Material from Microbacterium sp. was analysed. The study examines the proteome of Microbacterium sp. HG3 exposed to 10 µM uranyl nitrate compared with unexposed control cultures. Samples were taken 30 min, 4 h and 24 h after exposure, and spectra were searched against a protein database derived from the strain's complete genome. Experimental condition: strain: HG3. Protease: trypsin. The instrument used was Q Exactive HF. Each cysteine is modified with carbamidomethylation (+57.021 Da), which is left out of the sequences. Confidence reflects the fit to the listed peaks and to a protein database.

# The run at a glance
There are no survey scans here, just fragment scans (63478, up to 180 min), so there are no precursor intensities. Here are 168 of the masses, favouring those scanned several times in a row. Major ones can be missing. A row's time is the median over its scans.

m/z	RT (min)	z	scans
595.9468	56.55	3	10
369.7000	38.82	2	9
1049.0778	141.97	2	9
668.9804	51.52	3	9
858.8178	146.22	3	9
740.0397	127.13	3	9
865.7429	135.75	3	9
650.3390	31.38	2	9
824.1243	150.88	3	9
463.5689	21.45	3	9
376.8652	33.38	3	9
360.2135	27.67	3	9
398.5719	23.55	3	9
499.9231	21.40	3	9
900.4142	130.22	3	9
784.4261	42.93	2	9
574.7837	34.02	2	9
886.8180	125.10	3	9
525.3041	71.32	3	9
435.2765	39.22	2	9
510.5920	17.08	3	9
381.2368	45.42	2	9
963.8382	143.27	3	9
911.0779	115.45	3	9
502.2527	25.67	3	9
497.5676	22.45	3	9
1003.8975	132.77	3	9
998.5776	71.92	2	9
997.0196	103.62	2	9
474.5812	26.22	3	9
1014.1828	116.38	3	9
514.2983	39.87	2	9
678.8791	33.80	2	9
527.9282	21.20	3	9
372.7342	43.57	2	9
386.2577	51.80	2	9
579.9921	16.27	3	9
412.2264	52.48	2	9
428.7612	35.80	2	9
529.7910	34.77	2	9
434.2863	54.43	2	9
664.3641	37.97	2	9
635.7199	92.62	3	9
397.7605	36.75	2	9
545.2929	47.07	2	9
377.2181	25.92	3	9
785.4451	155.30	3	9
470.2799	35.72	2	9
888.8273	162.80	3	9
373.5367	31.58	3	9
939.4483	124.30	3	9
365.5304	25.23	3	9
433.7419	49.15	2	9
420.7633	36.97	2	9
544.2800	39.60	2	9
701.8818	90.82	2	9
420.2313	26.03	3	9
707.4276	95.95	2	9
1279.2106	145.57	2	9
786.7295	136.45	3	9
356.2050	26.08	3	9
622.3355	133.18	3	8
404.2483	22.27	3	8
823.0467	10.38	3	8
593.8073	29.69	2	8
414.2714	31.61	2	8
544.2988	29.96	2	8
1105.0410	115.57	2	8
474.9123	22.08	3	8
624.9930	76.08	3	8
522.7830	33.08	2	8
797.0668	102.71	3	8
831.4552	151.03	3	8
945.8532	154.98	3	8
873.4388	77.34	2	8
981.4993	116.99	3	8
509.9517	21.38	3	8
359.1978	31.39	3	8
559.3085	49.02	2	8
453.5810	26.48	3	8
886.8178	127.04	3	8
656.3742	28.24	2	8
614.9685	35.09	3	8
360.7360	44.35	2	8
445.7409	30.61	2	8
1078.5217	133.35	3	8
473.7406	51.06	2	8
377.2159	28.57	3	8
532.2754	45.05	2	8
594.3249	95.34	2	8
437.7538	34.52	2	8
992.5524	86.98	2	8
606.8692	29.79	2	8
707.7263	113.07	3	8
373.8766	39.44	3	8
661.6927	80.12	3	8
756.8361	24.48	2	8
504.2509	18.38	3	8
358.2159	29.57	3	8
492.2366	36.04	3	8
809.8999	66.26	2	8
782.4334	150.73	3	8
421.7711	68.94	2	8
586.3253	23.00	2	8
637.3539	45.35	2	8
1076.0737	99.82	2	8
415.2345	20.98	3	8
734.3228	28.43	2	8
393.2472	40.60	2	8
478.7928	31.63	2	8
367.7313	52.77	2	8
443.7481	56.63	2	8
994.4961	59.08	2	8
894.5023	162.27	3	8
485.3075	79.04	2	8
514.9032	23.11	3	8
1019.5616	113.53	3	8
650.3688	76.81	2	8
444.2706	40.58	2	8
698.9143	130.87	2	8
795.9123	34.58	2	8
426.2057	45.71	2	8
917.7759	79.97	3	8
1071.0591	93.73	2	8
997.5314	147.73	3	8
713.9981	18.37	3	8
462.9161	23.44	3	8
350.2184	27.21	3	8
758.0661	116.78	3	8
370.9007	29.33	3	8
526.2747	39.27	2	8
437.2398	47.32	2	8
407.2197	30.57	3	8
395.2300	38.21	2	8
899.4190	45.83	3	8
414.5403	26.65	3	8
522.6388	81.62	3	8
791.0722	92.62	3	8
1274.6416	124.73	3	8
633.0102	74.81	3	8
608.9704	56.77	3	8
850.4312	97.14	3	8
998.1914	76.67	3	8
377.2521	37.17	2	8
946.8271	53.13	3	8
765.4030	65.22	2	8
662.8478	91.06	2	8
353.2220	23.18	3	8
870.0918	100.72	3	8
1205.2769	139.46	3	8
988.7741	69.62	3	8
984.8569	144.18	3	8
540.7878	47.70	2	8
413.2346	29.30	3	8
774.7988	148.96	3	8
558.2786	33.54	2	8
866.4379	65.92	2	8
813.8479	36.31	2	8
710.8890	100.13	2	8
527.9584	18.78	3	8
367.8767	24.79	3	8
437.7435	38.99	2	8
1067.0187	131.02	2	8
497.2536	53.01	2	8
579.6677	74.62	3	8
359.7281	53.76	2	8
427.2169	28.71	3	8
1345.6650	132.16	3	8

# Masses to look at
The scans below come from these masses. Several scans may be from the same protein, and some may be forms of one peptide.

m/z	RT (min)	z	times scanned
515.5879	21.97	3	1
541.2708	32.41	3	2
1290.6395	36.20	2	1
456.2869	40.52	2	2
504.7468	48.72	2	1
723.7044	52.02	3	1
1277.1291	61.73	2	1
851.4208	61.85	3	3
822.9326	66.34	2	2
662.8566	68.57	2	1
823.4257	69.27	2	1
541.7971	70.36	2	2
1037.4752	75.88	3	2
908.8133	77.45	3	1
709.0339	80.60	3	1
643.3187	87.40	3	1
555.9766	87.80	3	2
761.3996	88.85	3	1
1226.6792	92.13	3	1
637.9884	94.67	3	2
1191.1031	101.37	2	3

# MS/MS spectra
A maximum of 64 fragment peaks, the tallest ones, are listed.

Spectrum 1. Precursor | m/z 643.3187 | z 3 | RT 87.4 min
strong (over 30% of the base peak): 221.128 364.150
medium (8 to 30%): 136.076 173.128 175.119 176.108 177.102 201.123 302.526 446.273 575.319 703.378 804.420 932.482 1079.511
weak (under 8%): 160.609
Annotated peaks:
- 175.119: y1 +R
- 446.273: y4 +GLT
- 575.319: y5 +E
- 703.378: y6 +Q
- 804.420: y7 +T
- 932.482: y8 +Q
- 1079.511: y9 +M[Oxidation]
- 364.150: b3 +TFD
- 221.128: a2
First choice: TFDLTTAVM[Oxidation]QTQEGLTR
Posterior probability: 99%
Alternative assignments: none close

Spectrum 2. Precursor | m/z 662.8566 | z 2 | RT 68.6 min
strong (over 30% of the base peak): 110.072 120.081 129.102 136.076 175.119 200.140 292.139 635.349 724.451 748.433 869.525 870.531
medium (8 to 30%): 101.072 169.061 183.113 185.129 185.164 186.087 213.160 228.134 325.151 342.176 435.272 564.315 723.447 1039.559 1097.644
Annotated peaks:
- 175.119: y1 +R
- 435.272: y3 +LF
- 564.315: y4 +E
- 635.349: y5 +A
- 748.433: y6 +I
- 1039.559: y9 +PGH
- 292.139: internal PGH
- 110.072: H immonium
- 120.081: F immonium
First choice: LGDPGHIAELFR
Posterior probability: 99%
Alternative assignments: none close

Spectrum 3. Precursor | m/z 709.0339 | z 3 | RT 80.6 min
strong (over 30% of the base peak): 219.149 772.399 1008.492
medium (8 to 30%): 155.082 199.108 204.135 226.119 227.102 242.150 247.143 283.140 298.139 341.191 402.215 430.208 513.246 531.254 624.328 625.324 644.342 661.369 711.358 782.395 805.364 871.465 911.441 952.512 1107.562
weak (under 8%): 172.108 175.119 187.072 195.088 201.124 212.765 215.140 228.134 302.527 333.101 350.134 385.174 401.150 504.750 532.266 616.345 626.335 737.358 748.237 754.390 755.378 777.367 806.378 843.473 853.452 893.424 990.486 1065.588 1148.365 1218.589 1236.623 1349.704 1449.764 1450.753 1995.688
Annotated peaks:
- 204.135: y2 +GK
- 341.191: y3 +H
- 624.328: y5 +PW
- 711.358: y6 +S
- 782.395: y7 +A
- 911.441: y8 +E
- 1008.492: y9 +P
- 504.750: y9++
- 1107.562: y10 +V
- 1449.764: y13 +TLQ
- 247.143: b2 +FV
- 893.424: y8-H2O
- 990.486: y9-H2O
- 1218.589: y11-NH3
- 219.149: a2
- 155.082: internal PG
- 195.088: internal HG
- 199.108: internal PE-CO
- 215.140: internal TL
- 226.119: internal PGA
- 227.102: internal PE
- 228.134: internal QV
- 242.150: internal LQ
- 283.140: internal PGAG
- 298.139: internal PEA
- 385.174: internal PEAS
- 430.208: internal PGAGF
First choice: FVPGAGFTLQVPEASPWHGK
Posterior probability: 99%
Alternative assignments: none close

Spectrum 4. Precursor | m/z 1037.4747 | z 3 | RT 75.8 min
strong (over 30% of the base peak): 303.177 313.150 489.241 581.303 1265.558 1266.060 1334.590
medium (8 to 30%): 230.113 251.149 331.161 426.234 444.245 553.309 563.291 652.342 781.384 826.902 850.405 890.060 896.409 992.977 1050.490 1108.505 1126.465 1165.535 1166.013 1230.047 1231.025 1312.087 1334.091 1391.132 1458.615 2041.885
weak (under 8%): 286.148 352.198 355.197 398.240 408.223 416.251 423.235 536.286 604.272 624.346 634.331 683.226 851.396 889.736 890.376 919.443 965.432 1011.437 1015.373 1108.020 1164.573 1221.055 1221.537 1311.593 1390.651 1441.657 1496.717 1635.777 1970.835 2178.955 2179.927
Annotated peaks:
- 303.177: y2 +QR
- 489.241: y4 +GE
- 604.272: y5 +D
- 850.405: y7 +VF
- 965.432: y8 +D
- 826.902: y14++
- 919.443: y16++ +GQ
- 992.977: y17++ +F
- 1050.490: y18++ +D
- 1230.047: y21++ +EDD
- 1265.558: y22++ +A
- 1334.091: y23++ +H
- 230.113: b3 +SAA
- 331.161: b4 +T
- 444.245: b5 +L
- 581.303: b6 +H
- 652.342: b7 +A
- 781.384: b8 +E
- 896.409: b9 +D
- 1011.437: b10 +D
- 1126.465: b11 +D
- 1458.615: b14 +FGQ
- 1311.593: b24++
- 286.148: y2-NH3
- 1635.777: y14-NH3
- 1221.537: y21-NH3++
- 313.150: b4-H2O
- 426.234: b5-H2O
- 563.291: b6-H2O
- 634.331: b7-H2O
- 416.251: a5
- 553.309: a6
- 624.346: a7
- 251.149: internal LH
- 352.198: internal TLH
- 423.235: internal ATLH
- 1266.060: y22++ M+1
- 1312.087: b24++ M+1
- 1334.590: y23++ M+1
First choice: SAATLHAEDDDFGQPGTLYRDVFDGEQR
Posterior probability: 99%
Alternative assignments: none close

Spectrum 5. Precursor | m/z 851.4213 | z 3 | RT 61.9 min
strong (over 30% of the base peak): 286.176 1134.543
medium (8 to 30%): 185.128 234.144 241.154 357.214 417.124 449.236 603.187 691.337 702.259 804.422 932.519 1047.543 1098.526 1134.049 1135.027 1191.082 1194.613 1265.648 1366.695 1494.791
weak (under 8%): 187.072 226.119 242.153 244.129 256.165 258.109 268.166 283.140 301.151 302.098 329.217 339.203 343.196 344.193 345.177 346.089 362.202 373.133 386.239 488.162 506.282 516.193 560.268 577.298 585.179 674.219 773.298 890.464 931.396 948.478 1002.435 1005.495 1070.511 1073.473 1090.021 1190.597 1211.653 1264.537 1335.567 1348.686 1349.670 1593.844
Annotated peaks:
- 234.144: y2 +SK
- 362.202: y3 +Q
- 449.236: y4 +S
- 577.298: y5 +Q
- 691.337: y6 +N
- 804.422: y7 +L
- 932.519: y8 +K
- 1047.543: y9 +D
- 1194.613: y10 +F
- 1265.648: y11 +A
- 1366.695: y12 +T
- 1494.791: y13 +K
- 890.464: y16++ +DAV
- 1005.495: y18++ +DD
- 1098.526: y20++ +GE
- 1134.049: y21++ +A
- 1190.597: y22++ +L
- 286.176: b3 +TAL
- 357.214: b4 +A
- 344.193: y3-H2O
- 345.177: y3-NH3
- 560.268: y5-NH3
- 1348.686: y12-H2O
- 1349.670: y12-NH3
- 1090.021: y20-NH3++
- 268.166: b3-H2O
- 339.203: b4-H2O
- 329.217: a4
- 185.128: internal AL
- 187.072: internal GE
- 244.129: internal DK
- 256.165: internal ALA
- 258.109: internal AGE
- 302.098: internal GED
- 346.089: internal DDD
- 373.133: internal AGED
- 417.124: internal GEDD
- 1134.543: y21++ M+1
First choice: TALAGEDDDAVKTAFDKLNQSQSK
Posterior probability: 99%
Alternative assignments: none close

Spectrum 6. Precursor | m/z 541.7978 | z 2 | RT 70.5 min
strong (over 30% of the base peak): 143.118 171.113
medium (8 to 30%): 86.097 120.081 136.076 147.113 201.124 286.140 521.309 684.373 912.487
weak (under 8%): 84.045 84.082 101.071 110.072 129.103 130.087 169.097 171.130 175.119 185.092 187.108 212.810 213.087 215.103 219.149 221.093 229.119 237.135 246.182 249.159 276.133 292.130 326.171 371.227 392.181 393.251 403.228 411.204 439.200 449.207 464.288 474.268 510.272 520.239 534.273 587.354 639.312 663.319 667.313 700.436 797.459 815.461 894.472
Annotated peaks:
- 147.113: y1 +K
- 246.182: y2 +V
- 393.251: y3 +F
- 464.288: y4 +A
- 521.309: y5 +G
- 684.373: y6 +Y
- 797.459: y7 +L
- 912.487: y8 +D
- 171.113: b2 +AV
- 286.140: b3 +D
- 129.103: y1-H2O
- 130.087: y1-NH3
- 894.472: y8-H2O
- 143.118: a2
- 187.108: internal VD-CO
- 201.124: internal DL-CO
- 215.103: internal VD
- 221.093: internal YG
- 229.119: internal DL
- 276.133: internal GAF
- 292.130: internal YGA
- 392.181: internal DLY
- 439.200: internal YGAF
- 449.207: internal DLYG
- 84.082: K-NH3 immonium
- 86.097: L/I immonium
- 120.081: F immonium
- 136.076: Y immonium
First choice: AVDLYGAFVK
Posterior probability: 99%
Alternative assignments: none close
Looks chimeric with: GIPDIIAVER/2 at m/z 541.81, with y1 175.119, y3 403.228, y4 474.268, y5 587.354, y6 700.436, y7 815.461

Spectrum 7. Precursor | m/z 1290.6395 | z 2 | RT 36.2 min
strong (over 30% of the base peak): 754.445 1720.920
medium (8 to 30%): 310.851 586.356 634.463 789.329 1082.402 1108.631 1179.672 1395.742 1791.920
Annotated peaks:
- 586.356: y6
- 754.445: y8 +PA
- 1108.631: y11 +PEK
- 1179.672: y12 +A
- 1395.742: y14 +TD
- 1720.920: y17 +PVE
- 1791.920: y18 +A
- 789.329: b8
First choice: AAEETTADAPVETDAPEKPAPLSAAK
Posterior probability: 90%
Alternative assignments: none close

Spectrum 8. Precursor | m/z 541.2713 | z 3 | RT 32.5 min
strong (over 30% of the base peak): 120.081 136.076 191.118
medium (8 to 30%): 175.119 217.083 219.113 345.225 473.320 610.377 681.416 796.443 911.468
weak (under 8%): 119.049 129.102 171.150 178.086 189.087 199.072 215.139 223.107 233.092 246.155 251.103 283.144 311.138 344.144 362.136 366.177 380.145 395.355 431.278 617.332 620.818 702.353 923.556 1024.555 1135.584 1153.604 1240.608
Annotated peaks:
- 175.119: y1 +R
- 246.155: y2 +A
- 345.225: y3 +V
- 473.320: y4 +K
- 610.377: y5 +H
- 681.416: y6 +A
- 796.443: y7 +D
- 911.468: y8 +D
- 1024.555: y9 +L
- 1153.604: y10 +E
- 620.818: y11++ +S
- 702.353: y12++ +Y
- 219.113: b2 +AF
- 1135.584: y10-H2O
- 191.118: a2
- 189.087: internal SE-CO
- 199.072: internal SE-H2O
- 217.083: internal SE
- 223.107: internal YS-CO
- 233.092: internal YS-H2O
- 251.103: internal YS
- 283.144: internal FY-CO
- 311.138: internal FY
- 344.144: internal LDD
- 362.136: internal YSE-H2O
- 380.145: internal YSE
- 120.081: F immonium
- 136.076: Y immonium
First choice: AFYSELDDAHKVAR
Posterior probability: 99%
Alternative assignments: none close

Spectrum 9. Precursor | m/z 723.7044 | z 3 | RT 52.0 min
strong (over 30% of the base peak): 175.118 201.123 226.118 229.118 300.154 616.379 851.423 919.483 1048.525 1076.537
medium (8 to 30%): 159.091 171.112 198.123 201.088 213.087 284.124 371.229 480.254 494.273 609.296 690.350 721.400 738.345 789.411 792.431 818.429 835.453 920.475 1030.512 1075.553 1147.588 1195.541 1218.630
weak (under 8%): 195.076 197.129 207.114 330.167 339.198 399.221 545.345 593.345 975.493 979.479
Annotated peaks:
- 175.118: y1 +R
- 480.254: y4 +AYA
- 609.296: y5 +E
- 738.345: y6 +E
- 851.423: y7 +L
- 979.479: y8 +Q
- 1076.537: y9 +P
- 1147.588: y10 +A
- 171.112: b2 +IG
- 494.273: b5 +HSV
- 593.345: b6 +V
- 721.400: b8 +GA
- 792.431: b9 +A
- 1075.553: b12-H2O
First choice: IGHSVVGAAETAPQLEEAYAR
Posterior probability: 99%
Alternative assignments: none close
Looks chimeric with: VEAVETSDAGSLLR/2 at m/z 723.88, with b2 229.118, b3 300.154, b4 399.221, y6 616.379, y9 919.483, y10 1048.525, y12 1218.630

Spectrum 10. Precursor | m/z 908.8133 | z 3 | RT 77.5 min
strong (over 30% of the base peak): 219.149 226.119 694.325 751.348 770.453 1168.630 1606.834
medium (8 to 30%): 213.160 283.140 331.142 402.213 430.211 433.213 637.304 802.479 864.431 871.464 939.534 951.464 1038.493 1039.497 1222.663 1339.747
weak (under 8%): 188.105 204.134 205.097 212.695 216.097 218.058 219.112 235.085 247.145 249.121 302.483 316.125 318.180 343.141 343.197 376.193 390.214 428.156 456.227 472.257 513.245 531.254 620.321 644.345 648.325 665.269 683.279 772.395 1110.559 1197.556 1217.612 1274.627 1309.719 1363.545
Annotated peaks:
- 802.479: y7
- 939.534: y8 +H
- 1222.663: y10 +PW
- 1309.719: y11 +S
- 1606.834: y14 +PEA
- 247.145: b2 +FV
- 472.257: b5 +PGA
- 219.149: a2
First choice: FVPGAGFTLQVPEASPWHGKEITVR picked at isotope +1
Posterior probability: 80%
Alternative assignments: FVPGAGFTLQ[Deamidated]VPEASPWHGKEITVR (confidence 10%)

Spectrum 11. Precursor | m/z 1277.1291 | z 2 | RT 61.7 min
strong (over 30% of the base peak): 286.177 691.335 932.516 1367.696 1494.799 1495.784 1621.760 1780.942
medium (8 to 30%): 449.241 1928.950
Annotated peaks:
- 449.241: y4
- 691.335: y6 +NQ
- 932.516: y8 +KL
- 1494.799: y13
- 286.177: b3 +TAL
First choice: TALAGEDDDAVKTAFDKLNQSQSK picked at isotope +1
Posterior probability: 60%
Alternative assignments: none close

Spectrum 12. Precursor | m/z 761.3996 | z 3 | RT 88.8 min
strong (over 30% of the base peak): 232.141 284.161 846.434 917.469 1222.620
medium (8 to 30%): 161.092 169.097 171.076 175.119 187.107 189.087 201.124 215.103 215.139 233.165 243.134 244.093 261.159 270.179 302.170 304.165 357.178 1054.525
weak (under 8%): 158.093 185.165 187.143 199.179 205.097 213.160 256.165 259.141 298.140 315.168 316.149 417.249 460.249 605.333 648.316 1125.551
Annotated peaks:
- 175.119: y1 +R
- 232.141: y2 +G
- 460.249: y4 +LD
- 846.434: y8
- 917.469: y9 +A
- 1054.525: y10 +H
- 1125.551: y11 +A
- 1222.620: y12 +P
- 189.087: b2 +ST
- 302.170: b3 +L
- 605.333: b6 +FGV
- 158.093: y1-NH3
- 171.076: b2-H2O
- 284.161: b3-H2O
- 161.092: a2
- 169.097: internal PA
- 185.165: internal VL-CO
- 187.107: internal DV-CO
- 187.143: internal TL-CO
- 201.124: internal TV
- 205.097: internal FG
- 213.160: internal VL
- 215.103: internal DV
- 215.139: internal TL
- 233.165: internal LF-CO
- 243.134: internal EL
- 244.093: internal AGD
- 261.159: internal LF
- 270.179: internal GVL
- 304.165: internal FGV
- 357.178: internal LAGD
- 417.249: internal LFGV
First choice: STLFGVLAGDVPAHAGTVELDGR
Posterior probability: 99%
Alternative assignments: none close

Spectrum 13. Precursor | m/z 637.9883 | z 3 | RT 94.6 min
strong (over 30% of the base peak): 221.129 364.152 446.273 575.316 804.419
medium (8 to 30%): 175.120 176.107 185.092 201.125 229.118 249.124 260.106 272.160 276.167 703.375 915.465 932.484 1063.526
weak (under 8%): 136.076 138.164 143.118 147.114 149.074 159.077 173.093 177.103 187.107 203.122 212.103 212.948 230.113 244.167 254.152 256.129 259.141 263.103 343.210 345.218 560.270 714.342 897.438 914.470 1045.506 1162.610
Relative to scan 1, this peptide measures about 15.99 Da lighter. The peaks in common include scan 1's b3, y1, y4, y5, y6, y7 and y8. Moved by the same mass: scan 1's y9 to 1063.526.
Annotated peaks:
- 175.120: y1 +R
- 276.167: y2 +T
- 446.273: y4 +GL
- 575.316: y5 +E
- 703.375: y6 +Q
- 804.419: y7 +T
- 932.484: y8 +Q
- 1063.526: y9 +M
- 249.124: b2 +TF
- 364.152: b3 +D
- 259.141: y2-NH3
- 914.470: y8-H2O
- 915.465: y8-NH3
- 1045.506: y9-H2O
- 897.438: y16-NH3++
- 560.270: b5-H2O
- 221.129: a2
- 173.093: internal TA
- 201.125: internal DL-CO
- 212.103: internal QT-H2O
- 229.118: internal DL
- 230.113: internal QT
- 254.152: internal TAV-H2O
- 260.106: internal MQ
- 263.103: internal FD
- 272.160: internal TAV
First choice: TFDLTTAVMQTQEGLTR
Posterior probability: 99%
Alternative assignments: none close

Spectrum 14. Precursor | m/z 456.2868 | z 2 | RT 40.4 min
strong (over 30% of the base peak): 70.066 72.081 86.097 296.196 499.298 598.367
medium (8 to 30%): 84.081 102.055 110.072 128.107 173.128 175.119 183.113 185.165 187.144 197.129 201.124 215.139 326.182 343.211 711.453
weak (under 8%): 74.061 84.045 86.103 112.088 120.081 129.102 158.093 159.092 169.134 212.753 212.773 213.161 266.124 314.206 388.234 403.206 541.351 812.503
Annotated peaks:
- 175.119: y1 +R
- 343.211: y3 +PA
- 499.298: y5 +GV
- 598.367: y6 +V
- 711.453: y7 +L
- 812.503: y8 +T
- 201.124: b2 +VT
- 314.206: b3 +L
- 158.093: y1-NH3
- 326.182: y3-NH3
- 183.113: b2-H2O
- 296.196: b3-H2O
- 173.128: a2
- 169.134: internal VP-CO
- 185.165: internal LV-CO
- 187.144: internal TL-CO
- 197.129: internal VP
- 213.161: internal LV
- 215.139: internal TL
- 70.066: P immonium
- 72.081: V immonium
- 74.061: T immonium
- 86.097: L/I immonium
- 112.088: R-NH3 immonium
First choice: VTLVGVPAR
Posterior probability: 99%
Alternative assignments: none close

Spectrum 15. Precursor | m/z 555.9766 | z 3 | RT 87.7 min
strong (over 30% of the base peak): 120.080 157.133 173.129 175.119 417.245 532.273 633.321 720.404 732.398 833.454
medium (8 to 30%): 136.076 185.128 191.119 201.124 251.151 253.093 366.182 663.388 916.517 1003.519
Annotated peaks:
- 175.119: y1 +R
- 417.245: y3 +LE
- 532.273: y4 +D
- 633.321: y5 +T
- 185.128: b2 +AL
- 663.388: b6
- 720.404: b7 +G
- 157.133: a2
- 173.129: internal TV-CO
- 201.124: internal TV
- 251.151: internal HL
- 253.093: internal DH
First choice: ALLDHLGITVTDLER
Posterior probability: 99%
Alternative assignments: none close

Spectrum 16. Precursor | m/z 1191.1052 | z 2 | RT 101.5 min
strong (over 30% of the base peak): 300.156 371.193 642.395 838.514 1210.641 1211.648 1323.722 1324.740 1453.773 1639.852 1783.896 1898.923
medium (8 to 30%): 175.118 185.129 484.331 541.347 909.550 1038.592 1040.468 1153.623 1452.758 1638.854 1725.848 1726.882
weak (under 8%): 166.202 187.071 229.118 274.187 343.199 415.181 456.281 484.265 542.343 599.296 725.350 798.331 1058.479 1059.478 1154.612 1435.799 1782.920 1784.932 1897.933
Annotated peaks:
- 175.118: y1 +R
- 274.187: y2 +V
- 541.347: y5 +GPI
- 642.395: y6 +T
- 838.514: y8 +PV
- 909.550: y9 +A
- 1038.592: y10 +E
- 1153.623: y11 +D
- 1210.641: y12 +G
- 1323.722: y13 +I
- 1452.758: y14 +E
- 1638.854: y15 +W
- 1782.920: y17 +GS
- 1897.933: y18 +D
- 185.129: b2 +AL
- 300.156: b3 +D
- 371.193: b4 +A
- 599.296: b6 +LD
- 1058.479: b10
- 725.350: b8-H2O
- 1040.468: b10-H2O
- 343.199: a4
- 187.071: internal DA
- 229.118: internal LD
- 415.181: internal DALD
- 1059.478: b10 M+1
- 1211.648: y12 M+1
- 1639.852: y15 M+1
First choice: ALDALDGSWEIGDEAPVTGPIVR
Posterior probability: 99%
Alternative assignments: none close

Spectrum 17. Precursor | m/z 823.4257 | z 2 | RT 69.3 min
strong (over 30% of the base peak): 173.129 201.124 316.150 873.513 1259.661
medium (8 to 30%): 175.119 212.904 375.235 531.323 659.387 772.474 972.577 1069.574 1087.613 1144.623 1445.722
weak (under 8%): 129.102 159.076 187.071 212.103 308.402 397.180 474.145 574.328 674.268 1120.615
Annotated peaks:
- 175.119: y1 +R
- 375.235: y3 +SL
- 531.323: y5 +GV
- 659.387: y6 +Q
- 772.474: y7 +L
- 873.513: y8 +T
- 972.577: y9 +V
- 1087.613: y10 +D
- 1144.623: y11 +G
- 1259.661: y12 +N[Deamidated]
- 1445.722: y14 +DA
- 201.124: b2 +SI
- 316.150: b3 +D
- 674.268: b7
- 173.129: a2
- 159.076: internal DA-CO
- 187.071: internal DA
First choice: SIDAN[Deamidated]GDVTLQGVSLR
Posterior probability: 99%
Alternative assignments: none close

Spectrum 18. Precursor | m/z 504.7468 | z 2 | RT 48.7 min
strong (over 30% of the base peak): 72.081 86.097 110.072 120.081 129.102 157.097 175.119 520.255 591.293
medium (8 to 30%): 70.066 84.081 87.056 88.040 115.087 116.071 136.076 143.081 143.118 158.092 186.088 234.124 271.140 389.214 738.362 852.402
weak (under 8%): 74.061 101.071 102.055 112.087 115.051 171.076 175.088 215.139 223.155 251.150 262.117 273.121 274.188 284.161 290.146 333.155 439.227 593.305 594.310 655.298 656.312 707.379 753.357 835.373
Annotated peaks:
- 175.119: y1 +R
- 290.146: y2 +D
- 389.214: y3 +V
- 520.255: y4 +M
- 591.293: y5 +A
- 738.362: y6 +F
- 852.402: y7 +N
- 157.097: b2 +GV
- 271.140: b3 +N
- 158.092: y1-NH3
- 273.121: y2-NH3
- 835.373: y7-NH3
- 129.102: a2
- 234.124: internal NF-CO
- 262.117: internal NF
- 333.155: internal NFA
- 72.081: V immonium
- 87.056: N immonium
- 88.040: D immonium
- 112.087: R-NH3 immonium
- 120.081: F immonium
First choice: GVNFAMVDR
Posterior probability: 90%
Alternative assignments: none close

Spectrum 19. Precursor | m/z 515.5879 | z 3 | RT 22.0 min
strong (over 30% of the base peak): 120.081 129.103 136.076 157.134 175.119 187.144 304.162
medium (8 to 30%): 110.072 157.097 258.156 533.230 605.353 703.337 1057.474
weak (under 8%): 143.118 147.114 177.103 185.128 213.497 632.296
Annotated peaks:
- 175.119: y1 +R
- 304.162: y2 +E
- 533.230: y4 +ND
- 632.296: y5 +V
- 703.337: y6 +A
- 185.128: b2 +AI
- 157.134: a2
First choice: AITGRDPMAVNDER
Posterior probability: 90%
Alternative assignments: none close

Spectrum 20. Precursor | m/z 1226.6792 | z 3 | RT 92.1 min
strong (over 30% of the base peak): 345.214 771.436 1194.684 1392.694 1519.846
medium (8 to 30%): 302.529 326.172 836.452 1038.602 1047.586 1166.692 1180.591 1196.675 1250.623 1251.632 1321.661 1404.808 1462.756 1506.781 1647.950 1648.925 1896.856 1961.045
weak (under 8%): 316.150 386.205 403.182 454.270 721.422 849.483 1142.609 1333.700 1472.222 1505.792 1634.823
Annotated peaks:
- 345.214: y3 +TPK
- 836.452: y7
- 1250.623: y11
- 1321.661: y12 +A
- 1392.694: y13 +A
- 1505.792: y14 +L
- 316.150: b3 +TVD
- 771.436: b7
- 1038.602: b10 +PAV
- 1194.684: b12 +GV
- 1404.808: b14 +PL
- 1519.846: b15 +D
- 1647.950: b16 +K
- 1166.692: a12
- 326.172: internal PLD
- 1251.632: y11 M+1
First choice: TVDVTVRPAVGVPLDKGPIQQLAAAEVDSYQLTPK picked at isotope +2
Posterior probability: 85%
Alternative assignments: none close

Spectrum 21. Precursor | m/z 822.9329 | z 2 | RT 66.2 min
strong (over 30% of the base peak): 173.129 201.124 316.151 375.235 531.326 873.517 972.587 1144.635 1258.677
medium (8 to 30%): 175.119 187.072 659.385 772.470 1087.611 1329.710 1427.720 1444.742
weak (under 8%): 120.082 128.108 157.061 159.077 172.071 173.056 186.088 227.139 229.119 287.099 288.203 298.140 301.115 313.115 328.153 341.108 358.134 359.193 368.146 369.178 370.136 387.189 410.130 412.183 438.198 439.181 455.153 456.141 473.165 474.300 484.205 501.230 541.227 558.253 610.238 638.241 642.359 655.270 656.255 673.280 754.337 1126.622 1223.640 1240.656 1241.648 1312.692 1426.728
Compared with scan 17, the neutral mass is about 0.99 Da lighter. Recurring here: that scan's y3, y5, y6, y7, y8, y9, y10 and y11. Shifted by that mass: scan 17's b7 to 673.280, y12 to 1258.677, y14 to 1444.742.
Annotated peaks:
- 175.119: y1 +R
- 288.203: y2 +L
- 375.235: y3 +S
- 474.300: y4 +V
- 531.326: y5 +G
- 659.385: y6 +Q
- 772.470: y7 +L
- 873.517: y8 +T
- 972.587: y9 +V
- 1087.611: y10 +D
- 1144.635: y11 +G
- 1258.677: y12 +N
- 1329.710: y13 +A
- 1444.742: y14 +D
- 201.124: b2 +SI
- 316.151: b3 +D
- 387.189: b4 +A
- 501.230: b5 +N
- 558.253: b6 +G
- 673.280: b7 +D
- 642.359: y6-NH3
- 1126.622: y11-H2O
- 1240.656: y12-H2O
- 1241.648: y12-NH3
- 1312.692: y13-NH3
- 1426.728: y14-H2O
- 1427.720: y14-NH3
- 298.140: b3-H2O
- 369.178: b4-H2O
- 484.205: b5-NH3
- 541.227: b6-NH3
- 655.270: b7-H2O
- 656.255: b7-NH3
- 754.337: b8-H2O
- 173.129: a2
- 359.193: a4
- 159.077: internal DA-CO
- 172.071: internal NG
- 173.056: internal GD
- 186.088: internal AN
- 187.072: internal DA
- 229.119: internal ID
- 287.099: internal NGD
- 301.115: internal DAN
- 358.134: internal DANG
First choice: SIDANGDVTLQGVSLR
Posterior probability: 99%
Alternative assignments: none close

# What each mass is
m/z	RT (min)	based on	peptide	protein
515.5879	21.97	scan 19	AITGRDPMAVNDER	-
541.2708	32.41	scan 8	AFYSELDDAHKVAR	-
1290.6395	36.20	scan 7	AAEETTADAPVETDAPEKPAPLSAAK	-
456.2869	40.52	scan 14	VTLVGVPAR	-
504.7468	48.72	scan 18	GVNFAMVDR	-
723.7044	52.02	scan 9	IGHSVVGAAETAPQLEEAYAR	-
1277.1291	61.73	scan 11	TALAGEDDDAVKTAFDKLNQSQSK picked at isotope +1 (uncertain)	-
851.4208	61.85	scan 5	TALAGEDDDAVKTAFDKLNQSQSK	-
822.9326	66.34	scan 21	SIDANGDVTLQGVSLR	add1
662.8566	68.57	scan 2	LGDPGHIAELFR	-
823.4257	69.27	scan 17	SIDAN[Deamidated]GDVTLQGVSLR	add1
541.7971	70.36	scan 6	AVDLYGAFVK	-
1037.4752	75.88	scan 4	SAATLHAEDDDFGQPGTLYRDVFDGEQR	-
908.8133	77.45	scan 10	FVPGAGFTLQVPEASPWHGKEITVR picked at isotope +1 (uncertain)	rimM
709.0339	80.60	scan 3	FVPGAGFTLQVPEASPWHGK	rimM
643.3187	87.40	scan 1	TFDLTTAVM[Oxidation]QTQEGLTR	add1
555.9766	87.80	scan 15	ALLDHLGITVTDLER	-
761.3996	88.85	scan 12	STLFGVLAGDVPAHAGTVELDGR	-
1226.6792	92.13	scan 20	TVDVTVRPAVGVPLDKGPIQQLAAAEVDSYQLTPK picked at isotope +2	-
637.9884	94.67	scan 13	TFDLTTAVMQTQEGLTR	add1
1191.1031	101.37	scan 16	ALDALDGSWEIGDEAPVTGPIVR	-

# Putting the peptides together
- Scans 1, 13, 17 and 21: 2 peptides of adenosine deaminase (add1, A0A4Y4B7Y2, Microbacterium maritypicum). These scans cover residues 2-17 and 75-91 of its 371 residues.
- Scans 3 and 10: 2 peptides of Ribosome maturation factor RimM (rimM, A0ACD4B1K8, Microbacterium maritypicum). These scans cover residues 47-71 of its 205 residues.